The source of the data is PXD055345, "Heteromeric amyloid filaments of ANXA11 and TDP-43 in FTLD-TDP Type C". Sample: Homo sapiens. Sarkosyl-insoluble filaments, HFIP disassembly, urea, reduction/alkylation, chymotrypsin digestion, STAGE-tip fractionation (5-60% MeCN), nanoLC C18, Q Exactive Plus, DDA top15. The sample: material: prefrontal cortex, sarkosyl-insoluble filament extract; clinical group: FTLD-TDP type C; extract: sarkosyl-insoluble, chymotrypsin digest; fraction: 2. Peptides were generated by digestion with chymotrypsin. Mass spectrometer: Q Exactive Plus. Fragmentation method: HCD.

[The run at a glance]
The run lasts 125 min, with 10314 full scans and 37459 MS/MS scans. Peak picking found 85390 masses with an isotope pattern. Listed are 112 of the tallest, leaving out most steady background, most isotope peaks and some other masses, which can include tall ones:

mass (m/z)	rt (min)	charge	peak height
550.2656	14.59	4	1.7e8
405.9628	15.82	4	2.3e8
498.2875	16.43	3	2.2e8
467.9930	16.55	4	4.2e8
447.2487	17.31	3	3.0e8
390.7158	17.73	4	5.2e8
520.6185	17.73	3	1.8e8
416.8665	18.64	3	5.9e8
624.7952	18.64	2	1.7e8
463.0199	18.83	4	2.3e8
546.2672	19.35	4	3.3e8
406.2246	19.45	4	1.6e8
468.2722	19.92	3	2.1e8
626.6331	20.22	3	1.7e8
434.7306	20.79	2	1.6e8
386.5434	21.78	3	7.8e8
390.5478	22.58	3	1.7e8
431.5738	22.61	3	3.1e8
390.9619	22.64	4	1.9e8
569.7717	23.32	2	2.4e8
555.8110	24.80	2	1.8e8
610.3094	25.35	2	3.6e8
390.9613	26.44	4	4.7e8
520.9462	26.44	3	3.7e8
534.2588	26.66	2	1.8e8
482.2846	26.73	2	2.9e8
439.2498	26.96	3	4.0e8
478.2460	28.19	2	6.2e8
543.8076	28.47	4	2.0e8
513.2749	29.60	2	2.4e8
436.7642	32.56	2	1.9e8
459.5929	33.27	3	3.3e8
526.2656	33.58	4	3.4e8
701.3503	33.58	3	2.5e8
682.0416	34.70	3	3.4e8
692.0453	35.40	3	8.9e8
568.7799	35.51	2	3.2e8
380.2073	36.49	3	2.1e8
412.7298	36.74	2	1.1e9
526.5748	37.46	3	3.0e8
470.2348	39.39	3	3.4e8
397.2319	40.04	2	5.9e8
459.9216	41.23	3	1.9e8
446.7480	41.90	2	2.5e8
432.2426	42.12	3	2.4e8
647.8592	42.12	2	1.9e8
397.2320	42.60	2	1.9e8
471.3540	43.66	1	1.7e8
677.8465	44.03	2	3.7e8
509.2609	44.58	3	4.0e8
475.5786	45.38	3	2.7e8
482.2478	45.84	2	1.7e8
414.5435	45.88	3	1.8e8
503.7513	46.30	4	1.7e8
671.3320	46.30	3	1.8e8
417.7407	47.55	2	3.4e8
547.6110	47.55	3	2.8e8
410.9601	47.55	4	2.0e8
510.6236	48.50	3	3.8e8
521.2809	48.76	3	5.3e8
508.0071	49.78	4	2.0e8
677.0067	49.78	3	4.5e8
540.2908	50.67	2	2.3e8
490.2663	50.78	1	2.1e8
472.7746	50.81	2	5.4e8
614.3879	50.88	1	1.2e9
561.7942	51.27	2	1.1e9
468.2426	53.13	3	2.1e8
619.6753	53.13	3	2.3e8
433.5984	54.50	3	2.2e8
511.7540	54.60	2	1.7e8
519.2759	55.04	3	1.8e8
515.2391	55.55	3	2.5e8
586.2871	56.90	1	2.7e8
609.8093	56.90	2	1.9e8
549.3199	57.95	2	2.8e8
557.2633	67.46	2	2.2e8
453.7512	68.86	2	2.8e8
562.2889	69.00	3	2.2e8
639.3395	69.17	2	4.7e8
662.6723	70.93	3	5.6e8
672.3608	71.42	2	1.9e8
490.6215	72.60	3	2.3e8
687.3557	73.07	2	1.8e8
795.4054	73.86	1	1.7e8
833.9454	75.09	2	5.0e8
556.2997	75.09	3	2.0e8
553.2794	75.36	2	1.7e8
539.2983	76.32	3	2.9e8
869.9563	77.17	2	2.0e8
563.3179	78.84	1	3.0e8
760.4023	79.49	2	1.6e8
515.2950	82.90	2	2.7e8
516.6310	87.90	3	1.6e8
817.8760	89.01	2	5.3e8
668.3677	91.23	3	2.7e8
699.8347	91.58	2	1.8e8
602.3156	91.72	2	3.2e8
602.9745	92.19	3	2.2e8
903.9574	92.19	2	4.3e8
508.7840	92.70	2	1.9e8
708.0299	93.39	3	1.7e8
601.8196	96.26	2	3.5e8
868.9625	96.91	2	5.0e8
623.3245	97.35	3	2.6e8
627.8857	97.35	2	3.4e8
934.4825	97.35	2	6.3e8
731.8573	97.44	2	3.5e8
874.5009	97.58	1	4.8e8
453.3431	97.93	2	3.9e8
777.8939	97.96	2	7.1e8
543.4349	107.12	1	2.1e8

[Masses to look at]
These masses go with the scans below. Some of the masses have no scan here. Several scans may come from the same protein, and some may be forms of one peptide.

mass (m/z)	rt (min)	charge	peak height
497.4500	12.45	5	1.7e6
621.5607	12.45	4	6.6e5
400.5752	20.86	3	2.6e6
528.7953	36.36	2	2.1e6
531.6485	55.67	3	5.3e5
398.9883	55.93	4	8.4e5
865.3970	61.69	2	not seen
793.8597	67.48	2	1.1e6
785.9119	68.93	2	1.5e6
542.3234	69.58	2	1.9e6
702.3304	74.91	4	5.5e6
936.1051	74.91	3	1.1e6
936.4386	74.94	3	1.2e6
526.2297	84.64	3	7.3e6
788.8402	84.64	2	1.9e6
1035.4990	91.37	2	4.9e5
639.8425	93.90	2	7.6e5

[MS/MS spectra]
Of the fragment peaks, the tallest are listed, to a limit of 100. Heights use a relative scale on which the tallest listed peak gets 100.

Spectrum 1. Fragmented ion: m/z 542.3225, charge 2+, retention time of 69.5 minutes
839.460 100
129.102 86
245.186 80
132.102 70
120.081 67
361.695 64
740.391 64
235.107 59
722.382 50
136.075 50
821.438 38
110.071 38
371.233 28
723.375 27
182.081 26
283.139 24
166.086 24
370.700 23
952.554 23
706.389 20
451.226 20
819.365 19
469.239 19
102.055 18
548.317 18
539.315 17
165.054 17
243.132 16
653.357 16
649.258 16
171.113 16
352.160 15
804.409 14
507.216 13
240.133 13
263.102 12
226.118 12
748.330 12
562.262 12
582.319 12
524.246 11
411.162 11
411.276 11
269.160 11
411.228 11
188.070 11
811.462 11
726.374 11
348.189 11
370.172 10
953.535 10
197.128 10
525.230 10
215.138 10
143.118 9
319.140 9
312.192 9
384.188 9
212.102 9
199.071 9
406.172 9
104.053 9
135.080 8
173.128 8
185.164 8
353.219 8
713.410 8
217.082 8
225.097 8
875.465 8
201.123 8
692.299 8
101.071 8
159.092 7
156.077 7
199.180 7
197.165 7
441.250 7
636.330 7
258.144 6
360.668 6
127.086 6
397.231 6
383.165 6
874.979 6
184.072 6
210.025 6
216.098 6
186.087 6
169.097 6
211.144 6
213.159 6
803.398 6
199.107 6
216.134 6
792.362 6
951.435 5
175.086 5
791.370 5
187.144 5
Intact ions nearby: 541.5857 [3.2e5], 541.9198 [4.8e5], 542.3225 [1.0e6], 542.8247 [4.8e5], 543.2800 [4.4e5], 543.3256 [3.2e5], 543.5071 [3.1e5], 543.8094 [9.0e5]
Sequence: KELPANSVLL - 99%
From: Protein SCAI (SCAI, Q8N9R8)
Fragment assignments: 132.102 (y1) | 245.186 (y2) | 713.410 (y7) | 258.144 (b2) | 371.233 (b3) | 539.315 (b5) | 653.357 (b6) | 740.391 (b7) | 370.700 (b7++) | 839.460 (b8) | 952.554 (b9) | 240.133 (b2-H2O) | 353.219 (b3-H2O) | 636.330 (b6-NH3) | 722.382 (b7-H2O) | 723.375 (b7-NH3) | 361.695 (b7-H2O++) | 411.228 (b8-H2O++) | 811.462 (a8) | 283.139 (int PAN) | 370.172 (int PANS) | 469.239 (int PANSV) | 582.319 (int PANSVL) | 102.055 (immonium E)

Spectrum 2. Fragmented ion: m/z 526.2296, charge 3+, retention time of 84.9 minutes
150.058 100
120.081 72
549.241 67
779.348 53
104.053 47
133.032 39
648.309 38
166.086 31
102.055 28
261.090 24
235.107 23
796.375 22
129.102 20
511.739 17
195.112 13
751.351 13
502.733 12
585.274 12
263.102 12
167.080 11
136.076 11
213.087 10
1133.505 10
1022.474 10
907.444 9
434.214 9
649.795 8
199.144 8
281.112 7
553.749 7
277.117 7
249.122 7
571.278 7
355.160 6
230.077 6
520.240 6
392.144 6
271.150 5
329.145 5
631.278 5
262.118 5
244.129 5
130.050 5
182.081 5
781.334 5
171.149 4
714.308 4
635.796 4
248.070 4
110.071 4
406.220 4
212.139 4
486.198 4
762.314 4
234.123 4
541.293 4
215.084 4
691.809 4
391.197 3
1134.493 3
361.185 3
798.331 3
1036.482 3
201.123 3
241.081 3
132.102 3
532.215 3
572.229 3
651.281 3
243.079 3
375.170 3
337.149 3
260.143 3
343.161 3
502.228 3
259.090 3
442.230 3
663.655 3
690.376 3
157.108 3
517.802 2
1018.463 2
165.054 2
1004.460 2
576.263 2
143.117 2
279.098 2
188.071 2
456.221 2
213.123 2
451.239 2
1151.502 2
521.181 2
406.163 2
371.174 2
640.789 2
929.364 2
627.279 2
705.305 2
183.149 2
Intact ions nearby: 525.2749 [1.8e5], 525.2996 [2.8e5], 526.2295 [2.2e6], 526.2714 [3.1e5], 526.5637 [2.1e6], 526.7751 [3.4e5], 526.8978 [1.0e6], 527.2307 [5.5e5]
Sequence: RNYDVMKDFEEM - 99%
From: Cytochrome c oxidase subunit 6C (COX6C, P09669)
Fragment assignments: 150.058 (y1) | 279.098 (y2) | 798.331 (y6) | 929.364 (y7) | 271.150 (b2) | 434.214 (b3) | 549.241 (b4) | 648.309 (b5) | 779.348 (b6) | 907.444 (b7) | 1022.474 (b8) | 511.739 (b8++) | 585.274 (b9++) | 649.795 (b10++) | 714.308 (b11++) | 261.090 (y2-H2O) | 532.215 (b4-NH3) | 631.278 (b5-NH3) | 762.314 (b6-NH3) | 1004.460 (b8-H2O) | 502.733 (b8-H2O++) | 576.263 (b9-H2O++) | 640.789 (b10-H2O++) | 705.305 (b11-H2O++) | 406.220 (a3) | 751.351 (a6) | 235.107 (int DF-CO) | 241.081 (int EE-H2O) | 244.129 (int KD) | 249.122 (int FE-CO) | 259.090 (int EE) | 260.143 (int MK) | 263.102 (int DF) | 277.117 (int FE) | 375.170 (int MKD) | 391.197 (int KDF) | 392.144 (int DFE) | 406.163 (int FEE) | 520.240 (int KDFE) | 102.055 (immonium E) | 104.053 (immonium M) | 120.081 (immonium F) | 136.076 (immonium Y)

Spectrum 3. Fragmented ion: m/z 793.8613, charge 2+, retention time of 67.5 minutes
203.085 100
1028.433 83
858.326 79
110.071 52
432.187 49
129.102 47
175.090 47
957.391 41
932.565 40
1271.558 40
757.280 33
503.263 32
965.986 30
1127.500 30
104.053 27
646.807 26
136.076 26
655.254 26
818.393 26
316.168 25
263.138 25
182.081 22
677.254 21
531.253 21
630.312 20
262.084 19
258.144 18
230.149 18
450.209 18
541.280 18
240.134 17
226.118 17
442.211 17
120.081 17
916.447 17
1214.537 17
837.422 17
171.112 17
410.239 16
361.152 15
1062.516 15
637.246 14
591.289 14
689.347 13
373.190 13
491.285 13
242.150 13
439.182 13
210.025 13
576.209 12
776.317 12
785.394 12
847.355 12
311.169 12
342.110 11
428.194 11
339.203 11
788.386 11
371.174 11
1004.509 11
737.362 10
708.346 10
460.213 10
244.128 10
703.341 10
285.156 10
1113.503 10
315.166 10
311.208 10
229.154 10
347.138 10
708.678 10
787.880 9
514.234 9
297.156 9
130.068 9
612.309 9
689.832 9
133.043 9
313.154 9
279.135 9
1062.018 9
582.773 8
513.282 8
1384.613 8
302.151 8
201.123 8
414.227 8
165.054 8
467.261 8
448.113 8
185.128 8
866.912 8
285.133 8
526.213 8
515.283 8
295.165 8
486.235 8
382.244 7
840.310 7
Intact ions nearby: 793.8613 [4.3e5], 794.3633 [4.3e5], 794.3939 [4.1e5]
Sequence: MALGSVAVTKDDGC[Carbamidomethyl]Y - 99%
From: Transgelin-3 (TAGLN3, Q9UI15)
Fragment assignments: 182.081 (y1) | 342.110 (y2) | 757.280 (y6) | 858.326 (y7) | 957.391 (y8) | 1028.433 (y9) | 1127.500 (y10) | 1214.537 (y11) | 1271.558 (y12) | 203.085 (b2) | 316.168 (b3) | 373.190 (b4) | 840.310 (y7-H2O) | 442.211 (b5-H2O) | 541.280 (b6-H2O) | 175.090 (a2) | 226.118 (int GSV-H2O) | 240.134 (int LGS-H2O) | 242.150 (int ALG) | 244.128 (int GSV) | 258.144 (int LGS) | 315.166 (int GSVA) | 448.113 (int DDGC[Carbamidomethyl]) | 104.053 (immonium M) | 133.043 (immonium C(cam)) | 136.076 (immonium Y)

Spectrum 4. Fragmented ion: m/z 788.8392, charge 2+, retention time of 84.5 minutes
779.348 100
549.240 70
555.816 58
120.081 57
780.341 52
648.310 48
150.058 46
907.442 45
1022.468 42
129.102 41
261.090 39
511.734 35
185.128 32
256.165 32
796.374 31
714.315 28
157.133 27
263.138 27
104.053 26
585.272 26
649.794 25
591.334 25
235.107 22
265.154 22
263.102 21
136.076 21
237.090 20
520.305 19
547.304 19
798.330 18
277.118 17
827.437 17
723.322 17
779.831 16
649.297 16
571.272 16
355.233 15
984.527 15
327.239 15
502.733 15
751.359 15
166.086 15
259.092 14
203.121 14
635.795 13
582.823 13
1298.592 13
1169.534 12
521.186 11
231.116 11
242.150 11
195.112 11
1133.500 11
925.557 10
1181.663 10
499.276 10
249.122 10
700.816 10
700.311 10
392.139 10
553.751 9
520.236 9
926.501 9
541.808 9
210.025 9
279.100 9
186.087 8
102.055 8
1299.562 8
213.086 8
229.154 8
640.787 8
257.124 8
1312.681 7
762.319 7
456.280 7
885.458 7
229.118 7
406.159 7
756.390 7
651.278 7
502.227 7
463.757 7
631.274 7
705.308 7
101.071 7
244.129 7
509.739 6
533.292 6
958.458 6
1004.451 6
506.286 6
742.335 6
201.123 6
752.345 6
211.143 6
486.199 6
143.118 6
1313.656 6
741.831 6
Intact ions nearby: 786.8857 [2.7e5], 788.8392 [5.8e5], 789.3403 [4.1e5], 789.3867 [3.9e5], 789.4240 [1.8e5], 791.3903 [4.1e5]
The same neutral mass as scan 2, in a different charge state and at about the same time. Shared peaks include scan 2's b8, b8++, b9++, b10++, b11++, y1, y2 and y6.
Sequence: RNYDVMKDFEEM - 99%
From: Cytochrome c oxidase subunit 6C (COX6C, P09669)
Fragment assignments: 150.058 (y1) | 279.100 (y2) | 798.330 (y6) | 549.240 (b4) | 648.310 (b5) | 779.348 (b6) | 907.442 (b7) | 1022.468 (b8) | 511.734 (b8++) | 1169.534 (b9) | 585.272 (b9++) | 649.794 (b10++) | 714.315 (b11++) | 261.090 (y2-H2O) | 762.319 (b6-NH3) | 1004.451 (b8-H2O) | 502.733 (b8-H2O++) | 640.787 (b10-H2O++) | 705.308 (b11-H2O++) | 751.359 (a6) | 779.831 (prec-H2O++) | 203.121 (int VM-CO) | 231.116 (int VM) | 235.107 (int DF-CO) | 244.129 (int KD) | 249.122 (int FE-CO) | 259.092 (int EE) | 263.102 (int DF) | 277.118 (int FE) | 406.159 (int FEE) | 520.236 (int KDFE) | 521.186 (int DFEE) | 102.055 (immonium E) | 104.053 (immonium M) | 120.081 (immonium F) | 136.076 (immonium Y)

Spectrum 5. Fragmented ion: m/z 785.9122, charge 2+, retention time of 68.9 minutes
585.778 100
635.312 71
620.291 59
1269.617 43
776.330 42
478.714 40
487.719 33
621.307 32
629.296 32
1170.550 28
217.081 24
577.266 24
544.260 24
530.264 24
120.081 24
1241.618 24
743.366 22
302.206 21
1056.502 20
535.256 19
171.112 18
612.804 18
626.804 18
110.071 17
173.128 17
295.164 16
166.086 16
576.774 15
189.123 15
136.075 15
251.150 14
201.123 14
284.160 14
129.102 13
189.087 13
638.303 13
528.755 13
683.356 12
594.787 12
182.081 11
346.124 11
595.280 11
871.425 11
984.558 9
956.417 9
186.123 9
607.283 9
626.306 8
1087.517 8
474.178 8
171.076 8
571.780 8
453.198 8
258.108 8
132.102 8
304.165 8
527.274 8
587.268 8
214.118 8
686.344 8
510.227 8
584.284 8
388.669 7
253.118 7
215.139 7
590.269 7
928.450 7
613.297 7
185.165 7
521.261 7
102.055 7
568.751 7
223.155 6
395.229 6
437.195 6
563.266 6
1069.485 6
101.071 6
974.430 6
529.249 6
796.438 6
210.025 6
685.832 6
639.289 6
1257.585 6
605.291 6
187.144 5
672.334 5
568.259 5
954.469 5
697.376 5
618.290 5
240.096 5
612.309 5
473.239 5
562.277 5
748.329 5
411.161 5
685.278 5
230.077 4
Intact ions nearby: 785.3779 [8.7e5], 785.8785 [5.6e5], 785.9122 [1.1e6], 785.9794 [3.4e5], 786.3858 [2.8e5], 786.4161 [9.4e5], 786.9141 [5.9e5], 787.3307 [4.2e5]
Sequence: SEEQLRQGQNVIGL - 99%
From: Transgelin-3 (TAGLN3, Q9UI15)
Fragment assignments: 132.102 (y1) | 189.123 (y2) | 302.206 (y3) | 984.558 (y9) | 217.081 (b2) | 346.124 (b3) | 474.178 (b4) | 587.268 (b5) | 743.366 (b6) | 871.425 (b7) | 928.450 (b8) | 1056.502 (b9) | 528.755 (b9++) | 1170.550 (b10) | 585.778 (b10++) | 1269.617 (b11) | 635.312 (b11++) | 171.112 (y2-H2O) | 576.774 (b10-H2O++) | 577.266 (b10-NH3++) | 626.306 (b11-H2O++) | 626.804 (b11-NH3++) | 189.087 (a2) | 1241.618 (a11) | 101.071 (immonium Q) | 102.055 (immonium E)

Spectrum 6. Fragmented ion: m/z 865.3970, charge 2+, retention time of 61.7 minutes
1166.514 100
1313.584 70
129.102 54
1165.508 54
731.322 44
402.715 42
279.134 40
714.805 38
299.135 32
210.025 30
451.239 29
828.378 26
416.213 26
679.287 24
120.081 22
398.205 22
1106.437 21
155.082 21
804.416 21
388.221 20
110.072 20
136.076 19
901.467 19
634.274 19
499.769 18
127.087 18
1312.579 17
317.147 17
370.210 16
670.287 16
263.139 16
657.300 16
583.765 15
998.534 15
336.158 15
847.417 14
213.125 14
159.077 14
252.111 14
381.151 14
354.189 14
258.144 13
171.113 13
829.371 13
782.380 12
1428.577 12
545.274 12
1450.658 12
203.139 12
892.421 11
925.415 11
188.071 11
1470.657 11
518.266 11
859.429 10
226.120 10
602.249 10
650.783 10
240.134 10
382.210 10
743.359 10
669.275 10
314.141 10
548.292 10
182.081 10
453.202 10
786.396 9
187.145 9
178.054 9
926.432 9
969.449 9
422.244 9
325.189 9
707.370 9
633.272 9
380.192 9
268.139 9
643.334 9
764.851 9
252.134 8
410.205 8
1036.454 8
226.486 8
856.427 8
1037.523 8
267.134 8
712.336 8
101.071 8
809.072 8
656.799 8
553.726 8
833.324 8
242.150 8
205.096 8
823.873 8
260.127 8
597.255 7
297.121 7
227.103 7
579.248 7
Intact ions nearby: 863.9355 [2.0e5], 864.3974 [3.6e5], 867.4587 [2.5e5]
Sequence: SATGVFPTGRSDSEGPY picked at isotope +2 - 99%
From: Protein SCAI (SCAI, Q8N9R8)
Fragment assignments: 182.081 (y1) | 279.134 (y2) | 336.158 (y3) | 1165.508 (y11) | 1312.579 (y12) | 656.799 (y12++) | 159.077 (b2) | 260.127 (b3) | 317.147 (b4) | 416.213 (b5) | 1450.658 (y14-H2O) | 299.135 (b4-H2O) | 398.205 (b5-H2O) | 545.274 (b6-H2O) | 743.359 (b8-H2O) | 764.851 (b16-H2O++) | 388.221 (a5) | 240.134 (int TGV-H2O) | 258.144 (int TGV) | 120.081 (immonium F) | 136.076 (immonium Y) | 657.300 (y12++ M+1) | 1166.514 (y11 M+1) | 1313.584 (y12 M+1)

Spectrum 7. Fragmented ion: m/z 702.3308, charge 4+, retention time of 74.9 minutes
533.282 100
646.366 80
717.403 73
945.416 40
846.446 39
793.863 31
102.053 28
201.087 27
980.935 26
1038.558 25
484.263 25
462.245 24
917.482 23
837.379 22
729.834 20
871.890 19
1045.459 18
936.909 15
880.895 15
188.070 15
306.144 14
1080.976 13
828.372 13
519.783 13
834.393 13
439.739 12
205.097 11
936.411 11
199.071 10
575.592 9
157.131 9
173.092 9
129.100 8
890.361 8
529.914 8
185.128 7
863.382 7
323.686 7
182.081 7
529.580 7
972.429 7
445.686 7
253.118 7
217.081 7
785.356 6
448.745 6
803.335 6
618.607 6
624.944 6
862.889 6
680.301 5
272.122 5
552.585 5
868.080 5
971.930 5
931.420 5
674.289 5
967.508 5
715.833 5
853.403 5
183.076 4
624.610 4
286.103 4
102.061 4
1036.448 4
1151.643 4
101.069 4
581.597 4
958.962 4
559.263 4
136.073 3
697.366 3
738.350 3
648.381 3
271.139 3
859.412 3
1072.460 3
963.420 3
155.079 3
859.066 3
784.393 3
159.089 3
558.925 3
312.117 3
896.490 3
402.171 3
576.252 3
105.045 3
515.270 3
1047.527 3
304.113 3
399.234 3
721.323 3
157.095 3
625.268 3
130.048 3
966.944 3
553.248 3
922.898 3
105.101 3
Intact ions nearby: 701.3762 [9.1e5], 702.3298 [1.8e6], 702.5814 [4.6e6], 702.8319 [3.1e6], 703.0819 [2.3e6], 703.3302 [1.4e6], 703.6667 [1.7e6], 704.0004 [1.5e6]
Sequence: VGNKC[Carbamidomethyl]DESPSREVQSSEAEALARTW - 99%
From: GTP-binding protein Di-Ras2 (DIRAS2, Q96HU8)
Fragment assignments: 205.097 (y1) | 306.144 (y2) | 462.245 (y3) | 533.282 (y4) | 646.366 (y5) | 323.686 (y5++) | 717.403 (y6) | 846.446 (y7) | 917.482 (y8) | 157.095 (b2) | 271.139 (b3) | 399.234 (b4) | 559.263 (b5) | 674.289 (b6) | 803.335 (b7) | 402.171 (b7++) | 890.361 (b8) | 445.686 (b8++) | 680.301 (b12++) | 729.834 (b13++) | 793.863 (b14++) | 529.580 (b14+++) | 837.379 (b15++) | 880.895 (b16++) | 945.416 (b17++) | 980.935 (b18++) | 1045.459 (b19++) | 1080.976 (b20++) | 834.393 (b23+++) | 868.080 (b24+++) | 515.270 (y4-H2O) | 721.323 (b13-NH3++) | 785.356 (b14-NH3++) | 828.372 (b15-H2O++) | 871.890 (b16-H2O++) | 936.411 (b17-H2O++) | 936.909 (b17-NH3++) | 971.930 (b18-H2O++) | 972.429 (b18-NH3++) | 1036.448 (b19-H2O++) | 1072.460 (b20-NH3++) | 129.100 (a2) | 173.092 (int EA-CO) | 183.076 (int EA-H2O) | 185.128 (int AL) | 199.071 (int ES-H2O) | 201.087 (int EA) | 217.081 (int ES) | 272.122 (int SPS) | 286.103 (int SSE-H2O) | 304.113 (int SSE) | 697.366 (int PSREVQ) | 101.069 (immonium Q) | 102.053 (immonium E) | 159.089 (immonium W) | 529.914 (b14+++ M+1)

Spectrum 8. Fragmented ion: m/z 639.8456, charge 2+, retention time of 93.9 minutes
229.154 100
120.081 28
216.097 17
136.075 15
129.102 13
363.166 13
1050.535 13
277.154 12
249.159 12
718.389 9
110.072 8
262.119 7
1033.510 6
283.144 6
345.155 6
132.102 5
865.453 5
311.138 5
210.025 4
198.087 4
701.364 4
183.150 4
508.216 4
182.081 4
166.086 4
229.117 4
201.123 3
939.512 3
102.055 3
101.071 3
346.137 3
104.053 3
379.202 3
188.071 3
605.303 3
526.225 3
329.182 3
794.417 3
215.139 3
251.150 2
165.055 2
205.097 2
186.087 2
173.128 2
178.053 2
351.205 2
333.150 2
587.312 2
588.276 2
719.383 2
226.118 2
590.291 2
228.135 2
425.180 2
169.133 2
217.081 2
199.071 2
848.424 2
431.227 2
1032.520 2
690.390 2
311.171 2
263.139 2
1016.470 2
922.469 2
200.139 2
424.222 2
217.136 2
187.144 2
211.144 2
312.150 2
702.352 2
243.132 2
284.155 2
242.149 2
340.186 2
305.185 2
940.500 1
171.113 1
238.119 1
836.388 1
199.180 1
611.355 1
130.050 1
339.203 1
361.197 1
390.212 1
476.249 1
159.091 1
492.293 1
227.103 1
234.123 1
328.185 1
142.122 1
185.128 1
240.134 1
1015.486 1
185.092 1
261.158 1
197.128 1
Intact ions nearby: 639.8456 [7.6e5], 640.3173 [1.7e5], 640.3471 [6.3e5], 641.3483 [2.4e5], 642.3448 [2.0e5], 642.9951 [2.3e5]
Sequence: KNFTNLFGQPL - 99%
From: Protein SCAI (SCAI, Q8N9R8)
Fragment assignments: 132.102 (y1) | 229.154 (y2) | 390.212 (b3) | 605.303 (b5) | 718.389 (b6) | 865.453 (b7) | 922.469 (b8) | 1050.535 (b9) | 211.144 (y2-H2O) | 339.203 (y3-H2O) | 340.186 (y3-NH3) | 226.118 (b2-NH3) | 588.276 (b5-NH3) | 701.364 (b6-NH3) | 848.424 (b7-NH3) | 424.222 (b7-H2O++) | 1032.520 (b9-H2O) | 1033.510 (b9-NH3) | 690.390 (a6) | 186.087 (int GQ) | 198.087 (int TN-H2O) | 200.139 (int NL-CO) | 205.097 (int FG) | 216.097 (int TN) | 228.135 (int NL) | 234.123 (int NF-CO) | 261.158 (int LF) | 262.119 (int NF) | 311.171 (int TNL-H2O) | 329.182 (int TNL) | 345.155 (int NFT-H2O) | 363.166 (int NFT) | 476.249 (int FTNL) | 101.071 (immonium Q) | 120.081 (immonium F)

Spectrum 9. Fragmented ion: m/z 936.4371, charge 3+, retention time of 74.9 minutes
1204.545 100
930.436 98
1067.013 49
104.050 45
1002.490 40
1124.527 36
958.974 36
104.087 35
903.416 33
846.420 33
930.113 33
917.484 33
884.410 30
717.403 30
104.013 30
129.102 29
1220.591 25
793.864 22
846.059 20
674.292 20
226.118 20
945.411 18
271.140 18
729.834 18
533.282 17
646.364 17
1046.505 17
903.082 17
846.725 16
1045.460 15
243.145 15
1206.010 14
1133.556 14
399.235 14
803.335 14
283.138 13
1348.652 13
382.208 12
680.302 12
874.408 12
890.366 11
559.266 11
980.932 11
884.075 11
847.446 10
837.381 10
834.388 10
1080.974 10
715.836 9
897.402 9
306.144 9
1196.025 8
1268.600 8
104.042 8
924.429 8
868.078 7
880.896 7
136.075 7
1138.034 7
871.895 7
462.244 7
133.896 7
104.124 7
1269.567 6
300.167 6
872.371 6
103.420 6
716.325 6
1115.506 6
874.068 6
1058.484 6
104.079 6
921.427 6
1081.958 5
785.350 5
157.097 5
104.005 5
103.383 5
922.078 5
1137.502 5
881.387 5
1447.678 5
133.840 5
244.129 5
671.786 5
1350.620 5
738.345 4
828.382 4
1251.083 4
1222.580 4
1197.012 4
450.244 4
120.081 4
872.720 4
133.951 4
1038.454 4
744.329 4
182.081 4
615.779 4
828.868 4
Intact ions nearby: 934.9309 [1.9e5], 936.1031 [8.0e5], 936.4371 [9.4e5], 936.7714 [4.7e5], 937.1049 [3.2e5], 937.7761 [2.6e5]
Sequence: VGNKC[Carbamidomethyl]DESPSREVQSSEAEALARTW picked at isotope +1 - 99%
From: GTP-binding protein Di-Ras2 (DIRAS2, Q96HU8)
Fragment assignments: 306.144 (y2) | 462.244 (y3) | 533.282 (y4) | 646.364 (y5) | 717.403 (y6) | 917.484 (y8) | 1133.556 (y10) | 1220.591 (y11) | 1348.652 (y12) | 958.974 (y17++) | 1002.490 (y18++) | 1067.013 (y19++) | 1124.527 (y20++) | 1204.545 (y21++) | 1268.600 (y22++) | 846.059 (y22+++) | 884.075 (y23+++) | 903.082 (y24+++) | 157.097 (b2) | 271.140 (b3) | 399.235 (b4) | 559.266 (b5) | 674.292 (b6) | 803.335 (b7) | 890.366 (b8) | 615.779 (b11++) | 680.302 (b12++) | 729.834 (b13++) | 793.864 (b14++) | 837.381 (b15++) | 880.896 (b16++) | 945.411 (b17++) | 980.932 (b18++) | 1045.460 (b19++) | 1080.974 (b20++) | 1251.083 (b23++) | 450.244 (y8-H2O++) | 1196.025 (y21-NH3++) | 382.208 (b4-NH3) | 671.786 (b12-NH3++) | 785.350 (b14-NH3++) | 828.382 (b15-H2O++) | 828.868 (b15-NH3++) | 871.895 (b16-H2O++) | 129.102 (a2) | 243.145 (a3) | 930.436 (prec-NH3+++) | 300.167 (int GNK) | 884.410 (y23+++ M+1) | 903.416 (y24+++ M+1)

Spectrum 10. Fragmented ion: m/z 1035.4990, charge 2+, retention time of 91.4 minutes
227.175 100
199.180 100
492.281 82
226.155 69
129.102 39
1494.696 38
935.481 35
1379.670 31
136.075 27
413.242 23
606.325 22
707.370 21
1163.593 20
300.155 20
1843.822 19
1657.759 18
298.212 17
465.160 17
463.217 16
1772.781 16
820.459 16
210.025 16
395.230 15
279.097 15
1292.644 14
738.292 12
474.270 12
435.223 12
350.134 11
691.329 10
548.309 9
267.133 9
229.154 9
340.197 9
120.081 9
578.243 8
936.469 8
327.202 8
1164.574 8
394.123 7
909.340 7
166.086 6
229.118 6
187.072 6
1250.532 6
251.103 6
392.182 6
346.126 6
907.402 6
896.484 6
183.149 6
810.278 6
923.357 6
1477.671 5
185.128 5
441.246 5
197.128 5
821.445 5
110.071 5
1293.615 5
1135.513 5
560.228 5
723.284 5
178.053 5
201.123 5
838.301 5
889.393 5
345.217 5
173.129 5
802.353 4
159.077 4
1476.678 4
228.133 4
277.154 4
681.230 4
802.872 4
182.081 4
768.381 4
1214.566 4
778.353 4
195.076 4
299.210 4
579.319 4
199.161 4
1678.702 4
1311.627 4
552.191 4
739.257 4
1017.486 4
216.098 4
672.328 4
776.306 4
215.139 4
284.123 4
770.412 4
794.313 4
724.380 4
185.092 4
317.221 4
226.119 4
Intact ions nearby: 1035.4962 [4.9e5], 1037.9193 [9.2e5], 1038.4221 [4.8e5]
Sequence: ILADYDSEEVDLTNPKTF - 99%
From: WD repeat and FYVE domain-containing protein 3 (WDFY3, Q8IZQ1)
Fragment assignments: 166.086 (y1) | 267.133 (y2) | 395.230 (y3) | 492.281 (y4) | 606.325 (y5) | 707.370 (y6) | 820.459 (y7) | 935.481 (y8) | 1163.593 (y10) | 1292.644 (y11) | 1379.670 (y12) | 1494.696 (y13) | 1657.759 (y14) | 1772.781 (y15) | 1843.822 (y16) | 227.175 (b2) | 298.212 (b3) | 413.242 (b4) | 691.329 (b6) | 778.353 (b7) | 907.402 (b8) | 1135.513 (b10) | 1250.532 (b11) | 474.270 (y4-H2O) | 1476.678 (y13-H2O) | 1477.671 (y13-NH3) | 889.393 (b8-H2O) | 199.180 (a2) | 159.077 (int AD-CO) | 185.128 (int LA) | 187.072 (int AD) | 197.128 (int LT-H2O) | 201.123 (int EV-CO) | 215.139 (int LT) | 216.098 (int TN) | 226.155 (int PK) | 229.118 (int EV) | 251.103 (int DY-CO) | 279.097 (int DY) | 300.155 (int LAD) | 327.202 (int PKT) | 340.197 (int NPK) | 346.126 (int SEE) | 350.134 (int ADY) | 394.123 (int DYD) | 441.246 (int TNPK) | 463.217 (int LADY) | 465.160 (int ADYD) | 120.081 (immonium F) | 136.075 (immonium Y)

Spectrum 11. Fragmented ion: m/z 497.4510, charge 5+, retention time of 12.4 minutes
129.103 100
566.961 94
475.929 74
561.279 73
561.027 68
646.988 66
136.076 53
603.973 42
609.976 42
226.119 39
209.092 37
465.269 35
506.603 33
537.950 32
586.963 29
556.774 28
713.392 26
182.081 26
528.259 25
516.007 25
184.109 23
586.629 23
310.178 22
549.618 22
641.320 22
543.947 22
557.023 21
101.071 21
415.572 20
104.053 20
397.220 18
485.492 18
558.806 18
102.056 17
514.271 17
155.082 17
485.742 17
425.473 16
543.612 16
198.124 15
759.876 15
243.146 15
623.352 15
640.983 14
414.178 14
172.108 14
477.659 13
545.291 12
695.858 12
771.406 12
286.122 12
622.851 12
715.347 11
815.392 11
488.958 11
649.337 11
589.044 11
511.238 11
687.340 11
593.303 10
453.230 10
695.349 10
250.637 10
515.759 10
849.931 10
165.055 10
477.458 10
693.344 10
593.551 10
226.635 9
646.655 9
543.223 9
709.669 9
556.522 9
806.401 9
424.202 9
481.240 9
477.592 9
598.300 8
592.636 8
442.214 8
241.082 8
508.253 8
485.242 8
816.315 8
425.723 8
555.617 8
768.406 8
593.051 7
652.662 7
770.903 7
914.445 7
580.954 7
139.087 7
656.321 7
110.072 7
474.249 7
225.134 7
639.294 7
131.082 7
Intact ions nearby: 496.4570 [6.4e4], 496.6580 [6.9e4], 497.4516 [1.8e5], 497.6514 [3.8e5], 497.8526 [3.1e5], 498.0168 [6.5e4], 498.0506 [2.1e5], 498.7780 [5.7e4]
Sequence: NKPGMQESADKPTRRENPHKY - 99%
From: Protein SCAI (SCAI, Q8N9R8)
Fragment assignments: 182.081 (y1) | 310.178 (y2) | 649.337 (y10++) | 713.392 (y11++) | 475.929 (y11+++) | 770.903 (y12++) | 514.271 (y12+++) | 537.950 (y13+++) | 849.931 (y14++) | 566.961 (y14+++) | 609.976 (y15+++) | 652.662 (y16+++) | 715.347 (y18+++) | 243.146 (b2) | 397.220 (b4) | 528.259 (b5) | 656.321 (b6) | 225.134 (b2-H2O) | 226.119 (b2-NH3) | 511.238 (b5-NH3) | 639.294 (b6-NH3) | 286.122 (int PGM) | 414.178 (int PGMQ) | 543.223 (int PGMQE) | 101.071 (immonium Q) | 102.056 (immonium E) | 104.053 (immonium M) | 110.072 (immonium H) | 136.076 (immonium Y) | 771.406 (y12++ M+1)

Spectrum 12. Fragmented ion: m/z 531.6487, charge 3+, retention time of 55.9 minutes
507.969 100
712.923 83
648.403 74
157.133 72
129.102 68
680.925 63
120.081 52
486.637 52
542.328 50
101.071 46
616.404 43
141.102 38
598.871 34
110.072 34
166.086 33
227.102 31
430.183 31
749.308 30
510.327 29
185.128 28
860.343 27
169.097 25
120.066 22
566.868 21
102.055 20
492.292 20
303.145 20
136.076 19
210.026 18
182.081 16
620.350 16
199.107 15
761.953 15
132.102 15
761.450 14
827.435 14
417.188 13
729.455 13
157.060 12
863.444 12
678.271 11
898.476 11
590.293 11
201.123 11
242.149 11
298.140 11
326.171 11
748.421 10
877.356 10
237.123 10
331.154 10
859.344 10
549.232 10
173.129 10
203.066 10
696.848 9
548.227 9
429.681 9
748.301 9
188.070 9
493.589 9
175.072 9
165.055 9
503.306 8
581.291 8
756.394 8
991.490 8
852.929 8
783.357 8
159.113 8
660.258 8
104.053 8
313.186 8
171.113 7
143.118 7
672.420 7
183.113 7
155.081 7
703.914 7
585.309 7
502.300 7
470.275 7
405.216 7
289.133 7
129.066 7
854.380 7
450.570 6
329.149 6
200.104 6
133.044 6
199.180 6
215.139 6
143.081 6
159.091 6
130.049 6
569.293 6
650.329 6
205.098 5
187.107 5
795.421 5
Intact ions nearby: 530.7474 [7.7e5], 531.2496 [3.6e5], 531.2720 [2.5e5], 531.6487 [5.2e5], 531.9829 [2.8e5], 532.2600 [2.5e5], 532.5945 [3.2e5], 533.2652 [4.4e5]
Sequence: APEVLPKPRM[Oxidation]RGLL - 90%
From: Cytochrome c oxidase subunit 6C (COX6C, P09669)
Fragment assignments: 132.102 (y1) | 761.450 (y6) | 542.328 (y9++) | 598.871 (y10++) | 648.403 (y11++) | 712.923 (y12++) | 507.969 (y13+++) | 169.097 (b2) | 298.140 (b3) | 510.327 (y9-CH4SO++) | 566.868 (y10-CH4SO++) | 616.404 (y11-CH4SO++) | 680.925 (y12-CH4SO++) | 703.914 (y12-H2O++) | 141.102 (a2) | 102.055 (immonium E) | 104.053 (immonium M)

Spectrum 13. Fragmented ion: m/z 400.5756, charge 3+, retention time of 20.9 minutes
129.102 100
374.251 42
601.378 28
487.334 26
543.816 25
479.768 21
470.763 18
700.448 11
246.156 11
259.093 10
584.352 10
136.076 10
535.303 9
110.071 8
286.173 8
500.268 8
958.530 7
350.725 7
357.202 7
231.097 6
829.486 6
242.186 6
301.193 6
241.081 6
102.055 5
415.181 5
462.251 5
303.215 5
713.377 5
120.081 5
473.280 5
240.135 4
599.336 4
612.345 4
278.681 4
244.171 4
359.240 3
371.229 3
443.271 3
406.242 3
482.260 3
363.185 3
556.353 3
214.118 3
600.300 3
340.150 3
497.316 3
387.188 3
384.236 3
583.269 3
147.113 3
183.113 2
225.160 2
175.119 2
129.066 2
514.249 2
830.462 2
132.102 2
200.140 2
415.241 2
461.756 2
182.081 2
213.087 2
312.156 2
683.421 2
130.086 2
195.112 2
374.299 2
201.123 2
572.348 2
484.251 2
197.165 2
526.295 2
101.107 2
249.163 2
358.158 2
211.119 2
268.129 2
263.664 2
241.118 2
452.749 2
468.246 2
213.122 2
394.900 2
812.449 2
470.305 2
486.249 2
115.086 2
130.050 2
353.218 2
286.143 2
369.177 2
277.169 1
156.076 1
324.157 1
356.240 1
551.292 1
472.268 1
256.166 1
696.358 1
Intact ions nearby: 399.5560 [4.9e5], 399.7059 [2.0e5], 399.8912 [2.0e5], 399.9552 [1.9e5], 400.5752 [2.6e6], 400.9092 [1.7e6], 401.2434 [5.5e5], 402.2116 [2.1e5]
Sequence: LKEEVNIARK - 99%
From: Neuronal-specific septin-3 (SEPTIN3, Q9UH03)
Fragment assignments: 147.113 (y1) | 303.215 (y2) | 374.251 (y3) | 487.334 (y4) | 244.171 (y4++) | 601.378 (y5) | 301.193 (y5++) | 700.448 (y6) | 350.725 (y6++) | 829.486 (y7) | 415.241 (y7++) | 277.169 (y7+++) | 958.530 (y8) | 479.768 (y8++) | 543.816 (y9++) | 242.186 (b2) | 371.229 (b3) | 500.268 (b4) | 599.336 (b5) | 713.377 (b6) | 129.102 (y1-H2O) | 130.086 (y1-NH3) | 356.240 (y3-H2O) | 470.305 (y4-NH3) | 584.352 (y5-NH3) | 683.421 (y6-NH3) | 406.242 (y7-H2O++) | 470.763 (y8-H2O++) | 535.303 (y9-NH3++) | 225.160 (b2-NH3) | 353.218 (b3-H2O) | 482.260 (b4-H2O) | 696.358 (b6-NH3) | 394.900 (prec-NH3+++) | 214.118 (int VN) | 231.097 (int EE-CO) | 241.081 (int EE-H2O) | 259.093 (int EE) | 340.150 (int EEV-H2O) | 358.158 (int EEV) | 369.177 (int KEE-H2O) | 387.188 (int KEE) | 101.107 (immonium K) | 102.055 (immonium E)

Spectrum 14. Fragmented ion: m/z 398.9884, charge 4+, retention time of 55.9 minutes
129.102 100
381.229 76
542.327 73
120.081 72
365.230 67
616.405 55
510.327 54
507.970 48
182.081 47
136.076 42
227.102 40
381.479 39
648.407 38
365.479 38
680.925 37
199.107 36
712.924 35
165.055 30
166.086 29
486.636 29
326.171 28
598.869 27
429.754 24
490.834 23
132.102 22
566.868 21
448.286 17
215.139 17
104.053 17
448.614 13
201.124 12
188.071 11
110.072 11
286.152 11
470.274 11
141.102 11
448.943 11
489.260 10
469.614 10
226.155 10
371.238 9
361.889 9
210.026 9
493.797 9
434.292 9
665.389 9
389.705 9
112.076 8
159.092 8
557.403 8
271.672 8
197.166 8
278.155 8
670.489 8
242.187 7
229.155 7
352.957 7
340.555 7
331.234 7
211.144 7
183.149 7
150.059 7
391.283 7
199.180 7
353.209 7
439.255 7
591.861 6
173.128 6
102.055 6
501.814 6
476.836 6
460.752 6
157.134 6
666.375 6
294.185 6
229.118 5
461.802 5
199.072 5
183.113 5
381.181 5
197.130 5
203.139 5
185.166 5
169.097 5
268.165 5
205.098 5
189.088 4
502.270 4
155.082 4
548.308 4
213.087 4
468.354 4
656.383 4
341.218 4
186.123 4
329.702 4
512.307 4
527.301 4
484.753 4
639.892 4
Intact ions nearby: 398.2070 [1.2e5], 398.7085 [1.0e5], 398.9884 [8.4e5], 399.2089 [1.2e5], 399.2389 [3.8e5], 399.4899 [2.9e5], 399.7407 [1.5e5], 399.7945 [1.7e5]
Same neutral mass as scan 12, at another charge and at about the same time. Recurring here: scan 12's b2, y1, y9++, y10++, y11++, y12++ and y13+++.
Sequence: APEVLPKPRM[Oxidation]RGLL - 99%
From: Cytochrome c oxidase subunit 6C (COX6C, P09669)
Fragment assignments: 132.102 (y1) | 381.229 (y6++) | 429.754 (y7++) | 493.797 (y8++) | 542.327 (y9++) | 361.889 (y9+++) | 598.869 (y10++) | 648.407 (y11++) | 712.924 (y12++) | 507.970 (y13+++) | 169.097 (b2) | 461.802 (y8-CH4SO++) | 510.327 (y9-CH4SO++) | 566.868 (y10-CH4SO++) | 616.405 (y11-CH4SO++) | 639.892 (y11-NH3++) | 680.925 (y12-CH4SO++) | 141.102 (a2) | 326.171 (int PEV) | 439.255 (int PEVL) | 102.055 (immonium E) | 104.053 (immonium M)

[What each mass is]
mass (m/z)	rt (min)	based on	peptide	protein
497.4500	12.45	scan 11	NKPGMQESADKPTRRENPHKY	SCAI
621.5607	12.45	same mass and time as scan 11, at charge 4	NKPGMQESADKPTRRENPHKY	SCAI
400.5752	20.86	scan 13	LKEEVNIARK	SEPTIN3
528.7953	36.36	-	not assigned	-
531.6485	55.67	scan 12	APEVLPKPRM[Oxidation]RGLL	COX6C
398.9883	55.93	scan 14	APEVLPKPRM[Oxidation]RGLL	COX6C
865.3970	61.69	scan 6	SATGVFPTGRSDSEGPY picked at isotope +2	SCAI
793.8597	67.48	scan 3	MALGSVAVTKDDGC[Carbamidomethyl]Y	TAGLN3
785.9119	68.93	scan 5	SEEQLRQGQNVIGL	TAGLN3
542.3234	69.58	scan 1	KELPANSVLL	SCAI
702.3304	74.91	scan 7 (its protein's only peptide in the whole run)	VGNKC[Carbamidomethyl]DESPSREVQSSEAEALARTW	DIRAS2 (rests on one peptide)
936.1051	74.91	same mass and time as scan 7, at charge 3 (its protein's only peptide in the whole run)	VGNKC[Carbamidomethyl]DESPSREVQSSEAEALARTW	DIRAS2 (rests on one peptide)
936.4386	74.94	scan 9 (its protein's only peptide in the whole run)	VGNKC[Carbamidomethyl]DESPSREVQSSEAEALARTW picked at isotope +1	DIRAS2 (rests on one peptide)
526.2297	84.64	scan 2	RNYDVMKDFEEM	COX6C
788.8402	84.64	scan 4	RNYDVMKDFEEM	COX6C
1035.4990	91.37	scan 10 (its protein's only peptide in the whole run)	ILADYDSEEVDLTNPKTF	WDFY3 (rests on one peptide)
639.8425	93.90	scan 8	KNFTNLFGQPL	SCAI

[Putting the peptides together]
- Scans 1, 6, 8 and 11: 4 peptides of Protein SCAI (SCAI, Q8N9R8). These scans cover residues 316-336, 355-364, 368-384 and 442-452 of its 606 residues.
- Scans 2, 4, 12 and 14: 2 peptides of Cytochrome c oxidase subunit 6C (COX6C, P09669). These scans cover residues 2-15 and 54-65 of its 75 residues.
- Scans 3 and 5: 2 peptides of Transgelin-3 (TAGLN3, Q9UI15). These scans cover residues 130-144 and 163-176 of its 199 residues.